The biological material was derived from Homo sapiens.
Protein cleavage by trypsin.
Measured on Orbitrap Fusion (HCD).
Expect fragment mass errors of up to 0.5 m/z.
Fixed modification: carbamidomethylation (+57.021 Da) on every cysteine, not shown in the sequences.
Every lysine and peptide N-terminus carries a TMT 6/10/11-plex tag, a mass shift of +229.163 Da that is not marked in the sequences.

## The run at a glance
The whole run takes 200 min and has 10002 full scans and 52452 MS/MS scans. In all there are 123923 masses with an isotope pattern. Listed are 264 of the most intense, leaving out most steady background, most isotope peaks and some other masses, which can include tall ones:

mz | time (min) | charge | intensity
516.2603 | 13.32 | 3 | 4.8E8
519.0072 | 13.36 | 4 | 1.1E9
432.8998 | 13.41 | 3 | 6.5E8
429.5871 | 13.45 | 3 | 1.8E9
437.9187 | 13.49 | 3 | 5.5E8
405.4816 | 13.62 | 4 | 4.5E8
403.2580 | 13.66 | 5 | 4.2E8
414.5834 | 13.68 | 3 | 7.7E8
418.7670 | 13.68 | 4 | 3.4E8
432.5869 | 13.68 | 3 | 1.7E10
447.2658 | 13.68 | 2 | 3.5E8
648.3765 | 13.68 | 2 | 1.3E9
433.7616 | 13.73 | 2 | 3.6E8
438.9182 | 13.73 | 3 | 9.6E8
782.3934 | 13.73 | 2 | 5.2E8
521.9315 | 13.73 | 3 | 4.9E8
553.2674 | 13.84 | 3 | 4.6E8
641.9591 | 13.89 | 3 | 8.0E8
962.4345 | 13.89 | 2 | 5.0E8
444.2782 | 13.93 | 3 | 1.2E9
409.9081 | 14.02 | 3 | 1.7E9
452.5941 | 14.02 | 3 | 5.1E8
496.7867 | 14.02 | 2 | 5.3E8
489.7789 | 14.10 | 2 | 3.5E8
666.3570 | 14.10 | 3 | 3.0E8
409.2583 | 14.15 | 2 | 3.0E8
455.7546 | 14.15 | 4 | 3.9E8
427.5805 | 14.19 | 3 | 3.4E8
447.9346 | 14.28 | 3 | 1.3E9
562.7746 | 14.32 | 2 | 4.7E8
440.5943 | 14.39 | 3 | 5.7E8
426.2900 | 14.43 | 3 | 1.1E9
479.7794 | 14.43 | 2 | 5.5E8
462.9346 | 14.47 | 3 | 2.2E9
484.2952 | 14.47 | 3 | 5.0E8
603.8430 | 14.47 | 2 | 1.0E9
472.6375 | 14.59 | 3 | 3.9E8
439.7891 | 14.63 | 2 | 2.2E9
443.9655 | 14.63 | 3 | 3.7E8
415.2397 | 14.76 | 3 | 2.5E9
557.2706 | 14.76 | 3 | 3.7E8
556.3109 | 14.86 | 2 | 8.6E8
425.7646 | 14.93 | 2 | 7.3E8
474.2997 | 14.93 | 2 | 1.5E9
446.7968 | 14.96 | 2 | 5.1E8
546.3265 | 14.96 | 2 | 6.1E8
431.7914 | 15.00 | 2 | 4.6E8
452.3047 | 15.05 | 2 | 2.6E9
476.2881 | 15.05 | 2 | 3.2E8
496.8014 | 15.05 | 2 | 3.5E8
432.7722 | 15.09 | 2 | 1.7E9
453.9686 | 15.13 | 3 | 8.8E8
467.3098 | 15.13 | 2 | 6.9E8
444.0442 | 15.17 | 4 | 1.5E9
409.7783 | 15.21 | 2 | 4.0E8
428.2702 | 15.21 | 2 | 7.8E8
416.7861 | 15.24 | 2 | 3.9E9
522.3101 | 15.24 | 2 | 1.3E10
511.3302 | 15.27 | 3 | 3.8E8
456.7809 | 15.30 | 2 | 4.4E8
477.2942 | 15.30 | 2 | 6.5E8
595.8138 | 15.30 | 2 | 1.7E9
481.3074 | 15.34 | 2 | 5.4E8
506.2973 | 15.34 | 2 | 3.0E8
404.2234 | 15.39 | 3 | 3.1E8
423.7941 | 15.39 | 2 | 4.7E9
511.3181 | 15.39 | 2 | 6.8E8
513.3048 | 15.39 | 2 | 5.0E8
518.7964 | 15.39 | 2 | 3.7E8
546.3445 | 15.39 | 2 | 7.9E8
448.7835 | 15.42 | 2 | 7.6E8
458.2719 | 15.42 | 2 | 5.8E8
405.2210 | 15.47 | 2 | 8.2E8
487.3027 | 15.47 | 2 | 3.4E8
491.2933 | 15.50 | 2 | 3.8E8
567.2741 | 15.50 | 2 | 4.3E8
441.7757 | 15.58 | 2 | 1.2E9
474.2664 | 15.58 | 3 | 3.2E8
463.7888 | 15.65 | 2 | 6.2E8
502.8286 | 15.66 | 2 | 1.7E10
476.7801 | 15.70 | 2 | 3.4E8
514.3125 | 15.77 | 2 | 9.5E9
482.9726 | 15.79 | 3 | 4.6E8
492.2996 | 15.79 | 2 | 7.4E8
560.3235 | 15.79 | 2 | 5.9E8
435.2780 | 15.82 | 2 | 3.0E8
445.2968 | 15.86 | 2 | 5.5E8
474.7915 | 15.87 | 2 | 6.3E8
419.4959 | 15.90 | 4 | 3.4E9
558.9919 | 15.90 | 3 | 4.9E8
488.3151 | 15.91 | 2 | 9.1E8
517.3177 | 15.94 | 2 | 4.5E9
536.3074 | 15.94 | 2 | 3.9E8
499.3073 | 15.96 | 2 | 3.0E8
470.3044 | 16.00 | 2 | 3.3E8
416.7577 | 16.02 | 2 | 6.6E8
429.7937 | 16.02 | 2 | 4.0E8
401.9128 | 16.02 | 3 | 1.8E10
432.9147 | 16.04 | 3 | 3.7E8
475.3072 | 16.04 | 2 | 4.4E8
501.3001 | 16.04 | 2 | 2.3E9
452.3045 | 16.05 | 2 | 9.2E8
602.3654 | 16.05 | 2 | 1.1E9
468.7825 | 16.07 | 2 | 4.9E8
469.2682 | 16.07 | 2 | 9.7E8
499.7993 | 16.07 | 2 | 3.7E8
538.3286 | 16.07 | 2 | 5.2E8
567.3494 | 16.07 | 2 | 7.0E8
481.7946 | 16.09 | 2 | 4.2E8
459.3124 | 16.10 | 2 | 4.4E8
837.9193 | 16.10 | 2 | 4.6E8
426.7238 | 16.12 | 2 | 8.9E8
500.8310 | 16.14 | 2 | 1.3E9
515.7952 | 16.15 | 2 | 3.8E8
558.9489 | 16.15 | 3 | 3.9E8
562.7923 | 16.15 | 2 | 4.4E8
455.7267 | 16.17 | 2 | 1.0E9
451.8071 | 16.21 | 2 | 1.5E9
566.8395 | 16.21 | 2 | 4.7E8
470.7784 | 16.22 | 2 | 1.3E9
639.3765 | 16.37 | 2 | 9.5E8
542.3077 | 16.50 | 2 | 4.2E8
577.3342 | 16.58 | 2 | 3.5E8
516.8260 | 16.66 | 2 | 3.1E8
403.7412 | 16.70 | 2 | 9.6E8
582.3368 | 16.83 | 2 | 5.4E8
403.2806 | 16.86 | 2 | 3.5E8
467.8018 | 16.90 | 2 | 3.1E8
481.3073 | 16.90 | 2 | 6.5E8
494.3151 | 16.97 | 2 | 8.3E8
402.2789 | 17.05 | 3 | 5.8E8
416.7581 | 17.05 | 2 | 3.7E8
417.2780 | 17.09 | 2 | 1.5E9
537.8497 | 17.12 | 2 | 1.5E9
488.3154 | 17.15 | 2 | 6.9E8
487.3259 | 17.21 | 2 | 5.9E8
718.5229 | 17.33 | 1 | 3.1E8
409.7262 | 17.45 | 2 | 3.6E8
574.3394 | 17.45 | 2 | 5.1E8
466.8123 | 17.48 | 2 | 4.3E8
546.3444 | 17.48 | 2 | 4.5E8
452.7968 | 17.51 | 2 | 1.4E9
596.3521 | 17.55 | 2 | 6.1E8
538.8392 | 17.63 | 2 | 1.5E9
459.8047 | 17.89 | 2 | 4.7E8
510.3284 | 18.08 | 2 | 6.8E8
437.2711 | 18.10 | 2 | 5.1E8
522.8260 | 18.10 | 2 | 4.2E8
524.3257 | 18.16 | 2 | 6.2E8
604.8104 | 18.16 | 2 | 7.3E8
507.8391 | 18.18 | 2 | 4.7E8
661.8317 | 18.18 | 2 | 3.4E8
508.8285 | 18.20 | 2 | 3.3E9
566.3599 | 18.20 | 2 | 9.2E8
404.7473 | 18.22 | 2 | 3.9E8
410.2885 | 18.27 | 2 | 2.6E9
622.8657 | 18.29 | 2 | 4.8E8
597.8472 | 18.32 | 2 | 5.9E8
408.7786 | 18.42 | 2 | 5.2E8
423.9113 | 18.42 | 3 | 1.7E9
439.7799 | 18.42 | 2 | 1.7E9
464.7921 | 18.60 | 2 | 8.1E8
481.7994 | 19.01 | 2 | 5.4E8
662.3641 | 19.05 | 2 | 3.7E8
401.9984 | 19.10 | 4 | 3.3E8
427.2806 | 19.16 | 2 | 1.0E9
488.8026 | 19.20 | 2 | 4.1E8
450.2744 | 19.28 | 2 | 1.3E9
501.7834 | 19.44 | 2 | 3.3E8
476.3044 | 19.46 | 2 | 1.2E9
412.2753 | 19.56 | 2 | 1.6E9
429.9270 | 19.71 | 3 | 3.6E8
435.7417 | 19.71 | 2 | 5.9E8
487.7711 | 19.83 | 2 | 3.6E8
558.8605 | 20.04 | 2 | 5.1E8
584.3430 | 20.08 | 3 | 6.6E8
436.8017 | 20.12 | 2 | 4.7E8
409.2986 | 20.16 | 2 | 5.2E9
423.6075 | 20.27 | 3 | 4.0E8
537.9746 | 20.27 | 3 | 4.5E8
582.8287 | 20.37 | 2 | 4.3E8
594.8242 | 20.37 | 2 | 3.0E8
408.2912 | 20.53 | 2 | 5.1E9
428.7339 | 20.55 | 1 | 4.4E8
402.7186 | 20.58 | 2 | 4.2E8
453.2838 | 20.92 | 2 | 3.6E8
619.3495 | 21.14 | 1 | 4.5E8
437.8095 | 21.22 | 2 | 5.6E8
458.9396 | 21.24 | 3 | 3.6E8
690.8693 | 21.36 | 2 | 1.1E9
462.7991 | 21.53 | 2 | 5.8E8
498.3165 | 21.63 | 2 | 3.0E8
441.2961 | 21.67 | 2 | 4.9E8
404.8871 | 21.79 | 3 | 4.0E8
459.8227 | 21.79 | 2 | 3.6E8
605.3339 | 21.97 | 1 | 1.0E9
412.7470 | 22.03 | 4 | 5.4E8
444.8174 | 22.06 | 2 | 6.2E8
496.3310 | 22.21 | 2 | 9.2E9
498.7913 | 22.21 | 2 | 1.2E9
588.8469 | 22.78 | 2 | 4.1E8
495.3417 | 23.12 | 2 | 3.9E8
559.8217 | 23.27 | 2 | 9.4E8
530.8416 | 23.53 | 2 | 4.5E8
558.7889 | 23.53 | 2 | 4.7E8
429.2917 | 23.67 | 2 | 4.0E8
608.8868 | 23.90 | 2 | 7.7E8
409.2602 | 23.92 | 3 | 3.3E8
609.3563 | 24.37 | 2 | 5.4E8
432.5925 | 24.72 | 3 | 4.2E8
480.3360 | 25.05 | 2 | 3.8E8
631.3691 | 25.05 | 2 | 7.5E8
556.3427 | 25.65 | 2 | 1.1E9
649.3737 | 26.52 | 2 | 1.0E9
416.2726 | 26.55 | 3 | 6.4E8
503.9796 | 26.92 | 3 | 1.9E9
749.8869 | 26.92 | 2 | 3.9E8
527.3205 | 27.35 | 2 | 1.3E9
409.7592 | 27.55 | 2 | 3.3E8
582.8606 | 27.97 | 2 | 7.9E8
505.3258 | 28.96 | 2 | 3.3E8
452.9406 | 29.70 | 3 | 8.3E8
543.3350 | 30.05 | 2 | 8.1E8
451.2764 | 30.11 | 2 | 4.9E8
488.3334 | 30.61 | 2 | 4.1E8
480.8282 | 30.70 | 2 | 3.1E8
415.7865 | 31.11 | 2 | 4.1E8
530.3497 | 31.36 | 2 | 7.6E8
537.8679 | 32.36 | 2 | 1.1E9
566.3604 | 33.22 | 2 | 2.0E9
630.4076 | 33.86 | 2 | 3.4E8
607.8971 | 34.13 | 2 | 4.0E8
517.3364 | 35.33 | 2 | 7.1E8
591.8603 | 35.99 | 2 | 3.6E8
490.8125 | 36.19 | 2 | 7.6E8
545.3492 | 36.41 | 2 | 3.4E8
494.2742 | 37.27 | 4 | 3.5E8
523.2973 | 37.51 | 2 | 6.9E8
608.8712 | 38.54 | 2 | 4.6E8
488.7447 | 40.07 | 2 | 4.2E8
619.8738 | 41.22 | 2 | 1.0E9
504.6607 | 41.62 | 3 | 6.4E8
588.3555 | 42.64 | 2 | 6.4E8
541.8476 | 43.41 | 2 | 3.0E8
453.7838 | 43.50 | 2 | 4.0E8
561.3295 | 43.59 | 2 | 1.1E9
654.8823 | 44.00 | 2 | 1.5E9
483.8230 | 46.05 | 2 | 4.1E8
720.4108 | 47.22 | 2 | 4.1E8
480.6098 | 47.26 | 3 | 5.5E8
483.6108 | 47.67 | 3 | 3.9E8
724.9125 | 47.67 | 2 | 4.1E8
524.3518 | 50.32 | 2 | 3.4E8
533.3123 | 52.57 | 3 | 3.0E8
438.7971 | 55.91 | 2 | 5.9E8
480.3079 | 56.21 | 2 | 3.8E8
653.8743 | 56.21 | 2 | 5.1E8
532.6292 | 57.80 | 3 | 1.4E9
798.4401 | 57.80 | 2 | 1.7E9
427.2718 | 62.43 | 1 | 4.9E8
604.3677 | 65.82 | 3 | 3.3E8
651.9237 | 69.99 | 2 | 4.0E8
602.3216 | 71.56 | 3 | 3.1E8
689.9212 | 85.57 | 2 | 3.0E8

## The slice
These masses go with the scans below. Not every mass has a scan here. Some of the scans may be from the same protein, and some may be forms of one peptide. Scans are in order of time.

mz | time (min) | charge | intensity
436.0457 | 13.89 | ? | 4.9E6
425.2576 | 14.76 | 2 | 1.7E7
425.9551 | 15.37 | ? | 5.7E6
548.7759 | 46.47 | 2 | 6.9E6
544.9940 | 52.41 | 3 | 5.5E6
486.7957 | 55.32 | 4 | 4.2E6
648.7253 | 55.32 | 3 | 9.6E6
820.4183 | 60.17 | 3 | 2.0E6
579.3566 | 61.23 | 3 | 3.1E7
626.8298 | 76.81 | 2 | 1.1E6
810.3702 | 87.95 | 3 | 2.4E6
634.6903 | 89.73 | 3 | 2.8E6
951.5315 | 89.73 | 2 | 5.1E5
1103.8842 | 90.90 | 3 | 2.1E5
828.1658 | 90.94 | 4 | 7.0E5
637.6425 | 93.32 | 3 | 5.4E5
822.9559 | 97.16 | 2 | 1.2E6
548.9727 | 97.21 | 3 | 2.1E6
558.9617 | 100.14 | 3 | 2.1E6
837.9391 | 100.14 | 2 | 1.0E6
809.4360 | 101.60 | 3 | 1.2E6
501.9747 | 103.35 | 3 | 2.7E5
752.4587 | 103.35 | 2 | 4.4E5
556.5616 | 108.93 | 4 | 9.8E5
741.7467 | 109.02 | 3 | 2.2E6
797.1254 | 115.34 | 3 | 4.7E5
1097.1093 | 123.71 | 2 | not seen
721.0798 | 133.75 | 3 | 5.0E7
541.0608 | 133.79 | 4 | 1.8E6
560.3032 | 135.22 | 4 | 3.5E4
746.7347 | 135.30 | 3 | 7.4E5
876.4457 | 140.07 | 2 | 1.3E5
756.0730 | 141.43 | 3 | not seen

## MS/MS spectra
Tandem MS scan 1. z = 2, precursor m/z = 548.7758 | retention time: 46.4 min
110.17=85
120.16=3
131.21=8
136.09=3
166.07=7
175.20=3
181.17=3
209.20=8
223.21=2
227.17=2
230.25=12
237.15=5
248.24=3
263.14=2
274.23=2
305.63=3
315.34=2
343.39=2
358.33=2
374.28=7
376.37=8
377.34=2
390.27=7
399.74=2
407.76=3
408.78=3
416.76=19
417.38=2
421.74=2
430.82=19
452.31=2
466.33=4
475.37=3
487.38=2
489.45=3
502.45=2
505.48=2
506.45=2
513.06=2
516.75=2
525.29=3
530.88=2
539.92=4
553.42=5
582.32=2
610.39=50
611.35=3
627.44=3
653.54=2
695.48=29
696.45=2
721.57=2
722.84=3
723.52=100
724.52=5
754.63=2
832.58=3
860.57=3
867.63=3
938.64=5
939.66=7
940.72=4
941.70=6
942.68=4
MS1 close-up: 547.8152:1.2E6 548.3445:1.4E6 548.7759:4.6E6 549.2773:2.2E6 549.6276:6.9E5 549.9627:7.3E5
Assignment: CYGLHAF
Chance of being right: 0.98
Peak identities: Imm-H 110.17, Imm-F 120.16, Imm-Y 136.09, y1 166.07, y2 237.15, y3 374.28, b1 390.27, b5++ 430.82, a2 525.29, b2 553.42, a3 582.32, b3 610.39, b3 isotope 611.35, a4 695.48, b4 723.52, b4 isotope 724.52, b5 860.57

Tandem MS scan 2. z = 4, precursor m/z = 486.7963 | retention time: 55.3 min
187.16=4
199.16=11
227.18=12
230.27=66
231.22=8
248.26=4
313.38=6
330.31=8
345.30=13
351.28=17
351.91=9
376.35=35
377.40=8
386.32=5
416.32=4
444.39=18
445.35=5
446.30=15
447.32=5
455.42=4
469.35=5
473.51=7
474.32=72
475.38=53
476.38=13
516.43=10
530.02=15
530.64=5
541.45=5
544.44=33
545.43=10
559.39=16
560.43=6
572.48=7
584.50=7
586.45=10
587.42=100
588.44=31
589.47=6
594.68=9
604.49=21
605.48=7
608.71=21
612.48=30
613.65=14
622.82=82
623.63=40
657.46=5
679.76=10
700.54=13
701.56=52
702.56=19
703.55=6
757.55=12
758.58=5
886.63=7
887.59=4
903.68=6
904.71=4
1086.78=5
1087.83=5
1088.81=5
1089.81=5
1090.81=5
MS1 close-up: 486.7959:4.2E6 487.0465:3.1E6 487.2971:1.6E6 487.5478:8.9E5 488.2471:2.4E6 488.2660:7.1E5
Assignment: DELLGEKPEVK
Chance of being right: 0.99
Peak identities: b1 345.30, y1 376.35, y1 isotope 377.40, a2 446.30, b2 474.32, y5++ 530.02, a3 559.39, y3-H2O 586.45, b3 587.42, b3 isotope 588.44, y6++ 594.68, y3 604.49, y3 isotope 605.48, b7++ or y7++ 622.82, y8++ 679.76, b4 700.54, y4 701.56, y4 isotope 702.56, b5 757.55, b5 isotope 758.58, b6 886.63, b6 isotope 887.59

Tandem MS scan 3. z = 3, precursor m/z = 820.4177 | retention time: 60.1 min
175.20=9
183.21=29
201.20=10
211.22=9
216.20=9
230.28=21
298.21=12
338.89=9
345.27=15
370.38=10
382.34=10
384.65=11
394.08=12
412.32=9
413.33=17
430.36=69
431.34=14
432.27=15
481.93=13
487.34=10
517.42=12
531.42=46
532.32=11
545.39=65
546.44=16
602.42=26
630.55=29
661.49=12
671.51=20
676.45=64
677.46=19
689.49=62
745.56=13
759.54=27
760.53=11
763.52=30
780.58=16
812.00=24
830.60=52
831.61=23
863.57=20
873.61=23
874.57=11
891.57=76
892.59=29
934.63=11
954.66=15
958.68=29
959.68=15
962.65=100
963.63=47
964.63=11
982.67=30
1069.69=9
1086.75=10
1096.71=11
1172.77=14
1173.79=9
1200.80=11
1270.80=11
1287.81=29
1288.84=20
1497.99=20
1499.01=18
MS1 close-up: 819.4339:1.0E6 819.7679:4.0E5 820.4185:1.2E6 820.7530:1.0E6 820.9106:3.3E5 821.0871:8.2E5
Assignment: DSLMSQAPISNQQAEVTPTGR
Chance of being right: 0.99
Peak identities: y1 175.20, b1 345.27, y4-H2O 412.32, y4-NH3 413.33, y4 430.36, y4 isotope 431.34, b2 432.27, a3 517.42, y5 531.42, y5 isotope 532.32, b3 545.39, b3 isotope 546.44, y6 or b10++ 630.55, b4 676.45, b4 isotope 677.46, b5-H2O 745.56, y7 759.54, y7 isotope 760.53, b5 763.52, y8 830.60, y8 isotope 831.61, a6 863.57, b6-H2O 873.61, b6 891.57, a7 934.63, y9 958.68, y9 isotope 959.68, b7 962.65, b7 isotope 963.63, y10-NH3 1069.69, y10 1086.75, b9 1172.77, b9 isotope 1173.79, y11 1200.80, y12 1287.81, y12 isotope 1288.84, y14 1497.99, y14 isotope 1499.01

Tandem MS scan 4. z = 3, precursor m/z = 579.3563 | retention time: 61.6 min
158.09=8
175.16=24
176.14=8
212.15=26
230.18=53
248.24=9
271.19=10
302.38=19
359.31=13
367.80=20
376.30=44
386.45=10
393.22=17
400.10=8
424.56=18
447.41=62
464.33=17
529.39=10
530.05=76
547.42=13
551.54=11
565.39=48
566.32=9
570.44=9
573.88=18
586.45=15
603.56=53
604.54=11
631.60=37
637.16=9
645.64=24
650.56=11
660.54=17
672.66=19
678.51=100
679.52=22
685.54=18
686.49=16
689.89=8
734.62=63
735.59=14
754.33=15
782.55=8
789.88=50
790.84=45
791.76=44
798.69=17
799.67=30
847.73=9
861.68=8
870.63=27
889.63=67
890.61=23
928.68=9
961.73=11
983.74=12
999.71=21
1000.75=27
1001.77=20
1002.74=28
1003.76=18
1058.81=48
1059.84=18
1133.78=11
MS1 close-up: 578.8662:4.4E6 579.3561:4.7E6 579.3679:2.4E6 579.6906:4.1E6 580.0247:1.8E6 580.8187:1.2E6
Assignment: RFAIDIGGSLTK
Chance of being right: 0.50
Peak identities: b4++ or y1-NH3 359.31, y1 376.30, b1 386.45, b3-H2O 586.45, y4-NH3 660.54, y5 734.62, y5 isotope 735.59, b7 1002.74, b7 isotope 1003.76

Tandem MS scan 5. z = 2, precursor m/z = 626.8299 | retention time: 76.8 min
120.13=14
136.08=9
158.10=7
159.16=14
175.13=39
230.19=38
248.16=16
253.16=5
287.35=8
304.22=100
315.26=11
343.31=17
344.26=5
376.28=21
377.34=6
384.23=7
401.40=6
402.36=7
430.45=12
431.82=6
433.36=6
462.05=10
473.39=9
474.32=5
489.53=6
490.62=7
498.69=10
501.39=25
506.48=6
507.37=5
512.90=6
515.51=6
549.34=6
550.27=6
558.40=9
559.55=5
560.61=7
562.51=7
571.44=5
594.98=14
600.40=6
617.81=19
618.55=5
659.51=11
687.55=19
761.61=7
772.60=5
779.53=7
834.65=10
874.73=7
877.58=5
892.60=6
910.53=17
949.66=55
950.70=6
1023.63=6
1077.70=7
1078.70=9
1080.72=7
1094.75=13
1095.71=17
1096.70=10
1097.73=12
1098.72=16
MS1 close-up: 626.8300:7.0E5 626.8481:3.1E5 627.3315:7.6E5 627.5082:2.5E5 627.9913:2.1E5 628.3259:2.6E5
Assignment: LSAWFDER
Chance of being right: 0.99
Peak identities: Imm-F 120.13, Imm-W 159.16, y1 175.13, y2 304.22, a1 315.26, b1 343.31, b2 430.45, a3 473.39, b3 501.39, y4-NH3 549.34, p-H2O++ 617.81, a4 659.51, b4 687.55, b5 834.65, y7-H2O 892.60, y7 910.53, b6 949.66, b6 isotope 950.70, b7 1078.70

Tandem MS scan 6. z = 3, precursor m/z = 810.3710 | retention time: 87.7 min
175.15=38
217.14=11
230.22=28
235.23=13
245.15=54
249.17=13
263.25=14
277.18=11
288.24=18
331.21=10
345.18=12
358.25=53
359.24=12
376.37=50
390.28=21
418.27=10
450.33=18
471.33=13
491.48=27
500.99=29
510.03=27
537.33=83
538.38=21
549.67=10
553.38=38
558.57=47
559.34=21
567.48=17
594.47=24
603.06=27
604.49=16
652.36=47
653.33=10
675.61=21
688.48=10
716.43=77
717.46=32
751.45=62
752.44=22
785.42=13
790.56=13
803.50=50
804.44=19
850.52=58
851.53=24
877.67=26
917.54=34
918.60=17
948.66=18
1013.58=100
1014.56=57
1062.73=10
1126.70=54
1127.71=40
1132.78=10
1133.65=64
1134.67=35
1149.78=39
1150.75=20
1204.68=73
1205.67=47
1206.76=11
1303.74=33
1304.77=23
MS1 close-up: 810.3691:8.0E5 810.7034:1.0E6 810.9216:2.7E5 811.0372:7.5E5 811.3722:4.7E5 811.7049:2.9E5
Assignment: CYYSNTDAVIYVVDSCDR
Chance of being right: 0.99
Peak identities: y1 175.15, y6++ 376.37, b1 390.28, y3 450.33, b6++ 510.03, y4 537.33, y4 isotope 538.38, b2 553.38, b7++ 567.48, b8++ 603.06, y10-H2O++ 604.49, y5 652.36, y5 isotope 653.33, a3 688.48, b3 716.43, b3 isotope 717.46, y6 751.45, y6 isotope 752.44, b4-H2O 785.42, b11++ 790.56, b4 803.50, b4 isotope 804.44, y7 850.52, y7 isotope 851.53, b5 917.54, b5 isotope 918.60, y8 1013.58, y8 isotope 1014.56, y9 1126.70, y9 isotope 1127.71, b7 1133.65, b7 isotope 1134.67, b8 1204.68, b8 isotope 1205.67, b9 1303.74, b9 isotope 1304.77

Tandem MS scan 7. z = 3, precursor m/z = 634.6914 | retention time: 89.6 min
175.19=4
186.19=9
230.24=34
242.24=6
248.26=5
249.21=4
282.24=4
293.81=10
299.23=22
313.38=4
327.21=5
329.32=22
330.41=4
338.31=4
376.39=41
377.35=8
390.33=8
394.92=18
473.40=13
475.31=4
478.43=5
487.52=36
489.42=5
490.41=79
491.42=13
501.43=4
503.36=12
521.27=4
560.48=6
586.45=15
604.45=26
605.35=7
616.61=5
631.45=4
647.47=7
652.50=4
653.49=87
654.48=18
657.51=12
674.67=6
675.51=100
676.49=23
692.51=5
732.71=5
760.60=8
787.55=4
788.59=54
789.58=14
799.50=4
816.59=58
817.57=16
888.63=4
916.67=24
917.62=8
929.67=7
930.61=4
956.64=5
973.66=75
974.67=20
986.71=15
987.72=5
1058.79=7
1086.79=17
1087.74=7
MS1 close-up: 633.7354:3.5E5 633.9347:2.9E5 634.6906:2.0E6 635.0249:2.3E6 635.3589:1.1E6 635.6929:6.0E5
Assignment: CLTALQGLYYNK
Chance of being right: 0.99
Peak identities: y1 376.39, y1 isotope 377.35, b1 390.33, b5++ 394.92, y2-NH3 473.40, b7-H2O++ 478.43, b7++ 487.52, y2 490.41, y2 isotope 491.42, b2 503.36, b3-H2O 586.45, b3 604.45, b3 isotope 605.35, a4 647.47, y3 653.49, y3 isotope 654.48, b4-H2O 657.51, b4 675.51, b4 isotope 676.49, a5 760.60, b5 788.59, b5 isotope 789.58, y4-NH3 799.50, y4 816.59, y4 isotope 817.57, b6 916.67, b6 isotope 917.62, y5 929.67, y5 isotope 930.61, b7-NH3 956.64, b7 973.66, b7 isotope 974.67, y6 986.71, y6 isotope 987.72, b8 1086.79, b8 isotope 1087.74

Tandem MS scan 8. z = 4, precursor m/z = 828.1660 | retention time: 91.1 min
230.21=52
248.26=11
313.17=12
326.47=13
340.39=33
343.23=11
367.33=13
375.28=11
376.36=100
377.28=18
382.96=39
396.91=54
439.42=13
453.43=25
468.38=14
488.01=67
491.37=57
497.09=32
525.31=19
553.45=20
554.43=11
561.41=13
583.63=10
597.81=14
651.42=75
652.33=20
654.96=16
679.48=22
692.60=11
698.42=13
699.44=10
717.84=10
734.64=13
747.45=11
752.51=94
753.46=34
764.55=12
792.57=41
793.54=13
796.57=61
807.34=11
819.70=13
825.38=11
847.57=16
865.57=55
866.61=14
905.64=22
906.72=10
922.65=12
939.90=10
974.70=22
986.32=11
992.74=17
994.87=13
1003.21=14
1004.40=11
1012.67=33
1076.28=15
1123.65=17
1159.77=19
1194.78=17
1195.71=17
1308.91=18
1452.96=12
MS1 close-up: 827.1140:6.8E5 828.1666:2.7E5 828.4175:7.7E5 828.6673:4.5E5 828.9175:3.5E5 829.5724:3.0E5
Assignment: HTGPGLLSMANSGPNTNGSQFFLTCDK
Chance of being right: 0.99
Peak identities: y3++ 326.47, b5++ 340.39, b1 367.33, y1 376.36, y1 isotope 377.28, b6++ 396.91, b7++ 453.43, b2 468.38, y2 491.37, b8++ 497.09, b3 525.31, y3 651.42, y3 isotope 652.33, b11++ 654.96, b5 679.48, b12++ 698.42, y4 752.51, y4 isotope 753.46, a6 764.55, b6 792.57, b6 isotope 793.54, y5-H2O 847.57, y5 865.57, y5 isotope 866.61, b7 905.64, b7 isotope 906.72, b8-H2O 974.70, b8 or y16-H2O++ 992.74, b19-H2O++ 1003.21, y6 1012.67, b20++ 1076.28, b9 1123.65, y7 or y19++ 1159.77, b10 1194.78, b11 1308.91, b13 1452.96

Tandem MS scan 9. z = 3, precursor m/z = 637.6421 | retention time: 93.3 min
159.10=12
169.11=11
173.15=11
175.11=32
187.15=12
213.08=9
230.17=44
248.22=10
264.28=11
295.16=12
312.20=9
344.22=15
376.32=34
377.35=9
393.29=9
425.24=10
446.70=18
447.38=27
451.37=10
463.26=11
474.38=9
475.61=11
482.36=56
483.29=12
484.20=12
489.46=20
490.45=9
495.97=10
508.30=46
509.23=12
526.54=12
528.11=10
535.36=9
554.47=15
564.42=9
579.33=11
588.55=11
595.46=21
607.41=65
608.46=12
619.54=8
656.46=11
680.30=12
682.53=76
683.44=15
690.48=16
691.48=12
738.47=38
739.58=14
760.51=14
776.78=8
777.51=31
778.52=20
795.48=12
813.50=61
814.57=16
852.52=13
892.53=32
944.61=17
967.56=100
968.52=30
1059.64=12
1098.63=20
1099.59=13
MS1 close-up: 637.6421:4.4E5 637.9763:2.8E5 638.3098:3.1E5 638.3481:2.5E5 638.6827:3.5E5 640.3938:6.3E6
Assignment: YDVMNDMMSLGIHR
Chance of being right: 0.99
Peak identities: y1 175.11, y2 312.20, b1 393.29, y3 425.24, y4 482.36, y4 isotope 483.29, b2 508.30, b2 isotope 509.23, y5 595.46, b3 607.41, b3 isotope 608.46, y6 682.53, y6 isotope 683.44, b4 738.47, b4 isotope 739.58, y7 813.50, y7 isotope 814.57, b5 852.52, y8 944.61, b6 967.56, b6 isotope 968.52, y9 1059.64, b7 1098.63, b7 isotope 1099.59

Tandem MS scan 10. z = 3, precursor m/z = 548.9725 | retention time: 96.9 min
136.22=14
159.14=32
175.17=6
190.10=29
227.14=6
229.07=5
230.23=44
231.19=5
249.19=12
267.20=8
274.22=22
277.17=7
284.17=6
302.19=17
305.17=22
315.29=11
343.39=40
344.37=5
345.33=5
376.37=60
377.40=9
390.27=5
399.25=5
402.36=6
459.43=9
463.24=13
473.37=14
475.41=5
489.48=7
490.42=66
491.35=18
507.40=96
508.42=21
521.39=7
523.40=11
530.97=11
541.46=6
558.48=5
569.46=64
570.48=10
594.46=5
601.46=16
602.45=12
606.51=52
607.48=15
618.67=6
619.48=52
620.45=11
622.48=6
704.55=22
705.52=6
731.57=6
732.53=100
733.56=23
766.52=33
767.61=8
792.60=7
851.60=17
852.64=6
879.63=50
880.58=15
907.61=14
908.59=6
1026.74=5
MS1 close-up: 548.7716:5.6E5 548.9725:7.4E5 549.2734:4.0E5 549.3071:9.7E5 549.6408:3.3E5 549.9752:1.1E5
Assignment: LPEYFFENK
Chance of being right: 0.99
Peak identities: Imm-Y 136.22, a1 315.29, b1 343.39, y1 376.37, y1 isotope 377.40, y2-NH3 473.37, y2 490.42, y2 isotope 491.35, a3 541.46, b3 569.46, b3 isotope 570.48, y7-H2O++ 594.46, y3-H2O 601.46, y3 619.48, y3 isotope 620.45, b4 732.53, b4 isotope 733.56, y4 766.52, y4 isotope 767.61, b5 879.63, b5 isotope 880.58, b6 1026.74

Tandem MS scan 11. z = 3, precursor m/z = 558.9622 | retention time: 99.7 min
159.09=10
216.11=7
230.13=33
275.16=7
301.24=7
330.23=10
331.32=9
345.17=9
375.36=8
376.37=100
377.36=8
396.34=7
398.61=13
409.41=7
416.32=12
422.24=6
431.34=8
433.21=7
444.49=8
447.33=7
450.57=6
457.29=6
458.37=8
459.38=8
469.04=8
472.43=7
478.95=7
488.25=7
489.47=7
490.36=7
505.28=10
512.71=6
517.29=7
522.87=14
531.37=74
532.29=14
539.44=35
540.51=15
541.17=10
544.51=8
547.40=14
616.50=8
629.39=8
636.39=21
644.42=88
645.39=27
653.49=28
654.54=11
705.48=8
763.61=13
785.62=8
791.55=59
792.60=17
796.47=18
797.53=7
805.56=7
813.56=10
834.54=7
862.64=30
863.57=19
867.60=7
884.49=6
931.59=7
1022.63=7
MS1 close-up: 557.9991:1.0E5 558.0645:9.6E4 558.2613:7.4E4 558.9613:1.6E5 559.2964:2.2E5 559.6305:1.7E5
Assignment: WDLFACNYK
Chance of being right: 0.99
Peak identities: Imm-W 159.09, y1 376.37, y1 isotope 377.36, b4++ 396.34, b1 416.32, b2 531.37, b2 isotope 532.29, y2 539.44, y2 isotope 540.51, a3 616.50, y3-NH3 636.39, b3 644.42, b3 isotope 645.39, y3 653.49, y3 isotope 654.54, b4 791.55, b4 isotope 792.60, y4-NH3 796.47, y4-NH3 isotope 797.53, y4 813.56, b5 862.64, b5 isotope 863.57, y5 884.49, b6 1022.63

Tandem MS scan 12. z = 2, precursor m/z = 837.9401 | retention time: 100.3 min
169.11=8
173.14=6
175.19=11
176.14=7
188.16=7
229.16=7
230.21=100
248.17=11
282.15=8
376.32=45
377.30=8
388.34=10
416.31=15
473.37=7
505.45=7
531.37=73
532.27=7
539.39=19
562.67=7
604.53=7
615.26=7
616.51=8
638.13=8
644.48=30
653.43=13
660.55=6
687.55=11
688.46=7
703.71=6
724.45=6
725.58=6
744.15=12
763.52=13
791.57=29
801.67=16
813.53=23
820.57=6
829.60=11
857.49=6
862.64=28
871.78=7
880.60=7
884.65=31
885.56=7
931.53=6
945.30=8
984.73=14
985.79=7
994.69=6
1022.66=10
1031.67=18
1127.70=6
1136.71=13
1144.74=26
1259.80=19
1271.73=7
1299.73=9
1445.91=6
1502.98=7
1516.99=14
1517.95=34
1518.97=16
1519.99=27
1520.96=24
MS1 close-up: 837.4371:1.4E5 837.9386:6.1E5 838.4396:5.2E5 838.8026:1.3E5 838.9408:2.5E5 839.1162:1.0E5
Same neutral mass as scan 11, at another charge. The peaks in common include that scan's b4, b5, b6, y1, y2, y3, y4 and y5.
Assignment: WDLFACNYK
Chance of being right: 0.99
Peak identities: y1 376.32, y1 isotope 377.30, a1 388.34, b1 416.31, b2 531.37, b2 isotope 532.27, y2 539.39, a3 616.51, b3 644.48, y3 653.43, a4 763.52, b4 791.57, y4 813.53, b5 862.64, y5 884.65, y5 isotope 885.56, a6 994.69, b6 1022.66, y6 1031.67, y7-NH3 1127.70, b7 1136.71, y7 1144.74, y8 1259.80, a8 1271.73, b8 1299.73

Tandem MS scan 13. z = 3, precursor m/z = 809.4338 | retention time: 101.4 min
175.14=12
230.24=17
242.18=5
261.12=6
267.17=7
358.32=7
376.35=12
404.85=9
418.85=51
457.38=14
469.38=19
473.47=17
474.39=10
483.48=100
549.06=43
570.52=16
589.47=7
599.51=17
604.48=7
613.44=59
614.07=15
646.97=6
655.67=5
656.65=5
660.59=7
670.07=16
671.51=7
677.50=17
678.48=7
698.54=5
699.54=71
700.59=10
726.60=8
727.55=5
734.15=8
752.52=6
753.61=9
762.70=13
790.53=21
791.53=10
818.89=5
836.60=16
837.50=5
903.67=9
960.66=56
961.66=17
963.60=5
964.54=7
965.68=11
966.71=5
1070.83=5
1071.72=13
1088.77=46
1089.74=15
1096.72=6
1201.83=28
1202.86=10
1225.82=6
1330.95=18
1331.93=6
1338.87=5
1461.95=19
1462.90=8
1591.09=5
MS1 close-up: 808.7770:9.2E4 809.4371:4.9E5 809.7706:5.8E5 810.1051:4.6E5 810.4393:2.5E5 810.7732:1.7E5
Assignment: QVLEHEMEIQGLLQSVSTR
Chance of being right: 0.99
Peak identities: y1 175.14, b1 358.32, b5++ 418.85, b2 457.38, b6++ 483.48, b7++ 549.06, b3 570.52, b8++ 613.44, b9++ 670.07, a4 671.51, y6 677.50, y6 isotope 678.48, b4 699.54, b4 isotope 700.59, b10++ 734.15, b11-H2O++ 753.61, b11++ 762.70, y7 790.53, y7 isotope 791.53, b5 836.60, b5 isotope 837.50, y8 903.67, y9 960.66, y9 isotope 961.66, b6 965.68, b6 isotope 966.71, y10-NH3 1071.72, y10 1088.77, y10 isotope 1089.74, b7 1096.72, y11 1201.83, y11 isotope 1202.86, b8 1225.82, y12 1330.95, y12 isotope 1331.93, b9 1338.87, y13 1461.95, y13 isotope 1462.90, y14 1591.09

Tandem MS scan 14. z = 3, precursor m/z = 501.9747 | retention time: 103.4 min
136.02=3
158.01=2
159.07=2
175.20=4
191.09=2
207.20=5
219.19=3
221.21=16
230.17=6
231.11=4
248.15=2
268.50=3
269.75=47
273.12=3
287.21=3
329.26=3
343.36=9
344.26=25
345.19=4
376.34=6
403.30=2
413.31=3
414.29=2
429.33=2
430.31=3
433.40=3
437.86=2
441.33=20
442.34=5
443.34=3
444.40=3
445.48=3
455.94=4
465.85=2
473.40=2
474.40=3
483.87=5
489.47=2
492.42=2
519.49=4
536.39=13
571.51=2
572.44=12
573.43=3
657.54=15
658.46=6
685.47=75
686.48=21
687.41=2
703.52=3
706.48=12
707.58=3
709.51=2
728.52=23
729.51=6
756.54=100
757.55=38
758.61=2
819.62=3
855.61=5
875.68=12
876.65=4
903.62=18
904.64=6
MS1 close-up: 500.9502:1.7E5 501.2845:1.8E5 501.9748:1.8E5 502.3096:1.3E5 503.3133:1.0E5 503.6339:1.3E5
Assignment: ITQLLGLPTYR
Chance of being right: 0.98
Peak identities: y1 175.20, b1 343.36, b2 444.40, y4 536.39, b3 572.44, b3 isotope 573.43, a4 657.54, b4 685.47, b4 isotope 686.48, y6 706.48, y6 isotope 707.58, y7 819.62, b6 855.61

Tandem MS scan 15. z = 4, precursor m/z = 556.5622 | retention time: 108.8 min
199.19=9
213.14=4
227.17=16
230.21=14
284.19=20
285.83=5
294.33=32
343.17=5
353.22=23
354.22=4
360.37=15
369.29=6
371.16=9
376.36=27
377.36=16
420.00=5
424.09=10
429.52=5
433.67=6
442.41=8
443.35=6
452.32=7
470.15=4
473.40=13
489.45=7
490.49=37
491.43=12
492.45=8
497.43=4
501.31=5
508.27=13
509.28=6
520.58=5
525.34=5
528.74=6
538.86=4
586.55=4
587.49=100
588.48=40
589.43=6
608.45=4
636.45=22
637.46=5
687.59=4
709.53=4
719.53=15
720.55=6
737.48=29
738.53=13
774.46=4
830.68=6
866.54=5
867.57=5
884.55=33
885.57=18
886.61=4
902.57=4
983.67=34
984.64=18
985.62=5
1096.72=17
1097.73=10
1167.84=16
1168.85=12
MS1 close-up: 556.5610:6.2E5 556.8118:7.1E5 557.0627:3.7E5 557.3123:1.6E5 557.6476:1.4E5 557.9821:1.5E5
Assignment: FMQTFVLAPEGSVPNK
Chance of being right: 0.99
Peak identities: y3++ 294.33, y1 376.36, y2-NH3 473.40, y2 490.49, y2 isotope 491.43, b2 508.27, y3 587.49, y3 isotope 588.48, a3 608.45, b3 636.45, b3 isotope 637.46, a4 709.53, b4-H2O 719.53, b4 737.48, b4 isotope 738.53, y6 830.68, b5-H2O 866.54, b5 884.55, b5 isotope 885.57, b6 983.67, b6 isotope 984.64, b7 1096.72, b7 isotope 1097.73, b8 1167.84, b8 isotope 1168.85

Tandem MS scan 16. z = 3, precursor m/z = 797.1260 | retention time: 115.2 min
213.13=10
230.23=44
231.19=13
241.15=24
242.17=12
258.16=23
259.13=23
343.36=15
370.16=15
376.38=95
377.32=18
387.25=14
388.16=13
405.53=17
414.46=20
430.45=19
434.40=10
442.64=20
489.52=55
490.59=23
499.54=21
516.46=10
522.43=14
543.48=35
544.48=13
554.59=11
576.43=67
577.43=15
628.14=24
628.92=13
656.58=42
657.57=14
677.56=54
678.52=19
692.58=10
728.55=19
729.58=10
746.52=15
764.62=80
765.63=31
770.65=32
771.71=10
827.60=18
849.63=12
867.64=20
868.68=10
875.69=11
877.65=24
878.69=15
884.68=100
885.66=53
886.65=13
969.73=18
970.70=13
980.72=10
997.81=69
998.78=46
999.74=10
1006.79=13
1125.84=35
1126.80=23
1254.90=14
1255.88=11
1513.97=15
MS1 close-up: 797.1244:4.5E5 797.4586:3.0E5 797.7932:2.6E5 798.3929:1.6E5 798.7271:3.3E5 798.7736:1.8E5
Assignment: LSLLNGGLQEEELSTSLK
Chance of being right: 0.99
Peak identities: b1 343.36, y1 376.38, y1 isotope 377.32, b2 430.45, y2 489.52, y2 isotope 490.59, b3 543.48, b3 isotope 544.48, b9-H2O++ 554.59, y3 576.43, y3 isotope 577.43, b10++ 628.14, b4 656.58, b4 isotope 657.57, y4 677.56, y4 isotope 678.52, b11++ 692.58, y5-H2O 746.52, y5 764.62, y5 isotope 765.63, b5 770.65, b5 isotope 771.71, b6 827.60, y14++ or b7-NH3 867.64, y6 877.65, y6 isotope 878.69, b7 884.68, b7 isotope 885.66, a8 969.73, y16++ or b8-NH3 980.72, b8 997.81, b8 isotope 998.78, y7 1006.79, b9 1125.84, b9 isotope 1126.80, b10 1254.90, b10 isotope 1255.88

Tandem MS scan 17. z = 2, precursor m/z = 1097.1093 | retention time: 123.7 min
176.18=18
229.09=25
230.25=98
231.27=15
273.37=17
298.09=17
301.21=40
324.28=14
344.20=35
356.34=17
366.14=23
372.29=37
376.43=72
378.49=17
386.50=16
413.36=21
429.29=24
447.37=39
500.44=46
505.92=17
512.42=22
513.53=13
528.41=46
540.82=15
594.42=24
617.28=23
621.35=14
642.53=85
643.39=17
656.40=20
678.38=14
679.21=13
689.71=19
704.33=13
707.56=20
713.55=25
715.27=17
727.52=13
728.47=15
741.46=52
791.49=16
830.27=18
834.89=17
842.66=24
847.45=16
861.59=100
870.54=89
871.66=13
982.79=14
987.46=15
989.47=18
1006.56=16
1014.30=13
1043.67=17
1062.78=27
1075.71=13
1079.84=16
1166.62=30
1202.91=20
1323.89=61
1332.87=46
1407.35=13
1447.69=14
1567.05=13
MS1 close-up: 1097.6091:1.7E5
Assignment: AAGVNVEPFW(diox)PGLFAK
Chance of being right: 0.90
Peak identities: a1 273.37, b1 301.21, a2 344.20, b2 372.29, y1 376.43, b3 429.29, y2 447.37, a4 500.44, b4 528.41, y3 594.42, b5 642.53, b5 isotope 643.39, y4 707.56, a6 713.55, b6 741.46, y6 861.59, b7 870.54, b7 isotope 871.66, y9 1323.89, b10 1332.87

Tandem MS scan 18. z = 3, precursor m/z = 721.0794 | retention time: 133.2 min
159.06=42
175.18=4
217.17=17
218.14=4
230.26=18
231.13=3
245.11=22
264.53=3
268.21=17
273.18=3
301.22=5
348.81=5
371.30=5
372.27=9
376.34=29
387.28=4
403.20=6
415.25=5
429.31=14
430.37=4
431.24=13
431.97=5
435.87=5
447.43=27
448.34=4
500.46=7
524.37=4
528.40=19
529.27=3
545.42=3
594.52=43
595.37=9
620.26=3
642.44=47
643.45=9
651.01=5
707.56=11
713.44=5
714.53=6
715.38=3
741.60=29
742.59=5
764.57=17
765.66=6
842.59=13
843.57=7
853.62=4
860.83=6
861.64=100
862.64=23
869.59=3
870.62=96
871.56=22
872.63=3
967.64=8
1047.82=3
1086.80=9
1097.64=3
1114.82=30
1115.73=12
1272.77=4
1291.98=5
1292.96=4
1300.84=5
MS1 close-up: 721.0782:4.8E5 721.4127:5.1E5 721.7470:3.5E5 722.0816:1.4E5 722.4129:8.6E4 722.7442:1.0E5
Relative to scan 17, the neutral mass is about 31.99 Da lighter. Recurring here: that scan's b5, b6, b7, y1, y2, y3, y4 and y6. Moved by the same mass: scan 17's b10 to 1300.84.
Assignment: AAGVNVEPFWPGLFAK
Chance of being right: 0.99
Peak identities: Imm-W 159.06, b1 301.22, b2 372.27, y1 376.34, b3 429.31, y6++ 431.24, y2 447.43, y2 isotope 448.34, a4 500.46, y7++ 524.37, b4 528.40, b4 isotope 529.27, y3 594.52, y3 isotope 595.37, b5 642.44, b5 isotope 643.45, b10++ 651.01, y4 707.56, b6 741.60, b6 isotope 742.59, y5 764.57, y5 isotope 765.66, a7 842.59, b7-NH3 853.62, y6 861.64, y6 isotope 862.64, b7 870.62, b7 isotope 871.56, b8 967.64, y7 1047.82, b9-NH3 1097.64, b9 1114.82, b9 isotope 1115.73, b10 1300.84

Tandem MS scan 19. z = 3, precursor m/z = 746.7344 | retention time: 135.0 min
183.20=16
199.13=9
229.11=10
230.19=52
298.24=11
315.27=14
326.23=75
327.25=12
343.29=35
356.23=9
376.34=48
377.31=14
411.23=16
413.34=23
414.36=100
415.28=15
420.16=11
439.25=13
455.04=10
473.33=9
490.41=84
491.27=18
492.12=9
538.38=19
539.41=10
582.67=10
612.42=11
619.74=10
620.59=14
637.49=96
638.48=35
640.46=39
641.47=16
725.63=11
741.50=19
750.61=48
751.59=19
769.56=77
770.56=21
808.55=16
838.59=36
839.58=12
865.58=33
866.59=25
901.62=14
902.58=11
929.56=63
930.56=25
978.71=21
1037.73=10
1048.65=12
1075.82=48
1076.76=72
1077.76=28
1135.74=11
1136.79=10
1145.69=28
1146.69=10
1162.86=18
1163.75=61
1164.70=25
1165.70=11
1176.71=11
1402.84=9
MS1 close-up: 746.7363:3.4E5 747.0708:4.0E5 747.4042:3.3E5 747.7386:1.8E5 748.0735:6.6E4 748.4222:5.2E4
Assignment: LAPEECFSPLDLFNK
Chance of being right: 0.99
Peak identities: a1 315.27, b1 343.29, y1 376.34, y1 isotope 377.31, b2 414.36, b2 isotope 415.28, y2 490.41, y2 isotope 491.27, y7++ 538.38, b8++ 582.67, y3 637.49, y3 isotope 638.48, b4 640.46, b4 isotope 641.47, y4 750.61, y4 isotope 751.59, b5 769.56, b5 isotope 770.56, y5 865.58, b6 929.56, b6 isotope 930.56, y6 978.71, y7 1075.82, b7 1076.76, b7 isotope 1077.76, y8 1162.86, b8 1163.75, b8 isotope 1164.70

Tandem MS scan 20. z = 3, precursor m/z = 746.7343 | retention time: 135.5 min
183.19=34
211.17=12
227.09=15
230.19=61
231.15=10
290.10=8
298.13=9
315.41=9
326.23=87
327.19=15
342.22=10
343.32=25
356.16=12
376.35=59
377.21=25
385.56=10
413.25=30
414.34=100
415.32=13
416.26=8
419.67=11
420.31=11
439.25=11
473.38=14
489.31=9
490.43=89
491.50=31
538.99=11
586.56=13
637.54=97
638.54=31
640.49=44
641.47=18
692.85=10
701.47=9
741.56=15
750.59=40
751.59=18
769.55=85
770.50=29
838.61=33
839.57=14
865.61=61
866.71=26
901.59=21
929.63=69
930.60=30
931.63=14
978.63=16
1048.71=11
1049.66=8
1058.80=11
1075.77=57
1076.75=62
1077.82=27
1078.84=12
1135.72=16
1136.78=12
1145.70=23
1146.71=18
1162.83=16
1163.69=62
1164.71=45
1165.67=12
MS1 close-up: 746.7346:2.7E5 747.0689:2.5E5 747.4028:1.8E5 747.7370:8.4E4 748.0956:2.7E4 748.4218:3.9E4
Same precursor as scan 19. Recurring here: that scan's y1, y2, y3, y4, y5, y6, y7 and y8.
Assignment: LAPEECFSPLDLFNK
Chance of being right: 0.99
Peak identities: a1 315.41, b1 343.32, y1 376.35, b2 414.34, b2 isotope 415.32, y2-NH3 473.38, y2 490.43, y2 isotope 491.50, y3 637.54, y3 isotope 638.54, b4 640.49, b4 isotope 641.47, y4 750.59, y4 isotope 751.59, b5 769.55, b5 isotope 770.50, y5 865.61, y5 isotope 866.71, a6 901.59, b6 929.63, b6 isotope 930.60, y6 978.63, y7 1075.77, b7 1076.75, b7 isotope 1077.82, y8 1162.83, b8 1163.69, b8 isotope 1164.71

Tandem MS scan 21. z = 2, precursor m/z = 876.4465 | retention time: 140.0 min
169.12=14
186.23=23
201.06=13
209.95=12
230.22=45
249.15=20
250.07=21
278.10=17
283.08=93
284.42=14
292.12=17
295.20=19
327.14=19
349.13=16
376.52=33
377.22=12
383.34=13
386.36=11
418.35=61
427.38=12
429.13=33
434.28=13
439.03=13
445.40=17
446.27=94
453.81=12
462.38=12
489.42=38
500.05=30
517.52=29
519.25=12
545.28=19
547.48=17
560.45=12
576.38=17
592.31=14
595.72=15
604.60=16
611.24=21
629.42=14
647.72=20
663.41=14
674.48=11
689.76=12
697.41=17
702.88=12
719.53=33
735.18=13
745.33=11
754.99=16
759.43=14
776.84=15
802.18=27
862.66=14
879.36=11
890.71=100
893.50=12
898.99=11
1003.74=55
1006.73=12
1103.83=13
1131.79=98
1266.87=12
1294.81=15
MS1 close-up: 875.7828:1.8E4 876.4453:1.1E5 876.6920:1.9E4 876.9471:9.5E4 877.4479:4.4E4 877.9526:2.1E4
Assignment: FGIGDGNLQYYLY
Chance of being right: 0.99
Peak identities: y2 295.20, b1 377.22, b2 434.28, b3 547.48, a4 576.38, b4 604.60, b5 719.53, y6 862.66, b7 890.71, b8 1003.74, b9 1131.79, b10 1294.81

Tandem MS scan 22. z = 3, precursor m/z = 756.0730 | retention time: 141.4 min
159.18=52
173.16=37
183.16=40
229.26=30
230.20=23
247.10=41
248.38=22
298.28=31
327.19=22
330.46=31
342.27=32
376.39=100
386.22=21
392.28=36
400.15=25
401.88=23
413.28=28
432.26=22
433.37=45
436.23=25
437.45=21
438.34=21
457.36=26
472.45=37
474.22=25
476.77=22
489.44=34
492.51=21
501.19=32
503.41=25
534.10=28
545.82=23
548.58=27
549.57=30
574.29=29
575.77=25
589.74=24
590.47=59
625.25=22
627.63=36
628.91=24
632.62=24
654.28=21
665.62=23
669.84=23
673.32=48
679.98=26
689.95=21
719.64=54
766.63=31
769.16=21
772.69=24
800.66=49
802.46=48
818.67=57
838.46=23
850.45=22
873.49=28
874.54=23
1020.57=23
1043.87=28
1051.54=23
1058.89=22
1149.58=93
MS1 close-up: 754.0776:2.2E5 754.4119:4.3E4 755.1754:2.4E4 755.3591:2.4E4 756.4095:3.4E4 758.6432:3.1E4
Assignment: GTGLDEAM(ox)EWLVETLK
Chance of being right: 0.99
Peak identities: Imm-W 159.18, y1 376.39, y2 489.44, y3 590.47, b5 673.32, y4 719.64, b6 802.46, y5 818.67, b7 873.49, b8 1020.57, b9 1149.58

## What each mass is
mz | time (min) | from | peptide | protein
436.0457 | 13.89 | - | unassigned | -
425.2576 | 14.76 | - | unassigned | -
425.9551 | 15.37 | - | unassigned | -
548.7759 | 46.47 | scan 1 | CYGLHAF | ACOX1
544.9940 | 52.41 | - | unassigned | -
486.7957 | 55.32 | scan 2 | DELLGEKPEVK | NFIC
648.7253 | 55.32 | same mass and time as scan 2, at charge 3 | DELLGEKPEVK | NFIC
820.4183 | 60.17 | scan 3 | DSLMSQAPISNQQAEVTPTGR | PDE4DIP
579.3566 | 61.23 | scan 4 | RFAIDIGGSLTK (only a guess) | PANK4, if the peptide is right
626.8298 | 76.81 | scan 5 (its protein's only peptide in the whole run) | LSAWFDER | ST3GAL1 (rests on one peptide)
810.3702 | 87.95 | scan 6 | CYYSNTDAVIYVVDSCDR | ARL1
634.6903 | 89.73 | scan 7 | CLTALQGLYYNK | STAG2
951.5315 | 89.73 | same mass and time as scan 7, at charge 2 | CLTALQGLYYNK | STAG2
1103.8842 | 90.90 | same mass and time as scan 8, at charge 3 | HTGPGLLSMANSGPNTNGSQFFLTCDK | PPIE
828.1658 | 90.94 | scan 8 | HTGPGLLSMANSGPNTNGSQFFLTCDK | PPIE
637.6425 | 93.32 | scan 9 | YDVMNDMMSLGIHR | COQ5
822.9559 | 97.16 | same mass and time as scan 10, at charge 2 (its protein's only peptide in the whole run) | LPEYFFENK | FANCD2 (rests on one peptide)
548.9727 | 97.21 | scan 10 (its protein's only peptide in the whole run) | LPEYFFENK | FANCD2 (rests on one peptide)
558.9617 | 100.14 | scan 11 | WDLFACNYK | STAG2
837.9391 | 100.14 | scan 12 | WDLFACNYK | STAG2
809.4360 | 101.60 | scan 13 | QVLEHEMEIQGLLQSVSTR | PDE4DIP
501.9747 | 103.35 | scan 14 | ITQLLGLPTYR | TBCD
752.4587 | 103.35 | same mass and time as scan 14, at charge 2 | ITQLLGLPTYR | TBCD
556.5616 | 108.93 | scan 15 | FMQTFVLAPEGSVPNK | G3BP2
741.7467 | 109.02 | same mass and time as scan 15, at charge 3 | FMQTFVLAPEGSVPNK | G3BP2
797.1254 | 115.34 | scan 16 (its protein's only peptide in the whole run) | LSLLNGGLQEEELSTSLK | KIF20A (rests on one peptide)
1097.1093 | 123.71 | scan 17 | AAGVNVEPFW(diox)PGLFAK | RPLP1
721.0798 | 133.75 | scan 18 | AAGVNVEPFWPGLFAK | RPLP1
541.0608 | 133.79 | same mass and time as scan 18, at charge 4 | AAGVNVEPFWPGLFAK | RPLP1
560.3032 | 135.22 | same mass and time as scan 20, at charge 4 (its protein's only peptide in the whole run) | LAPEECFSPLDLFNK | DUSP11 (rests on one peptide)
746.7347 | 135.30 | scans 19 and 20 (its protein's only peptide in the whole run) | LAPEECFSPLDLFNK | DUSP11 (rests on one peptide)
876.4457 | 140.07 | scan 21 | FGIGDGNLQYYLY | NMT1 (or a close relative)
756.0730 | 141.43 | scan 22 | GTGLDEAM(ox)EWLVETLK | ARL1

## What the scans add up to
- Scans 3 and 13: 2 peptides of Myomegalin (PDE4DIP, Q5VU43). These scans cover residues 637-655 and 688-708 of its 2346 residues.
- Scans 6 and 22: 2 peptides of ADP-ribosylation factor-like protein 1 (ARL1, P40616). These scans cover residues 80-97 and 163-178 of its 181 residues.
- Scans 7, 11 and 12: 2 peptides of Cohesin subunit SA-2 (STAG2, Q8N3U4). These scans cover residues 347-358 and 706-714 of its 1231 residues.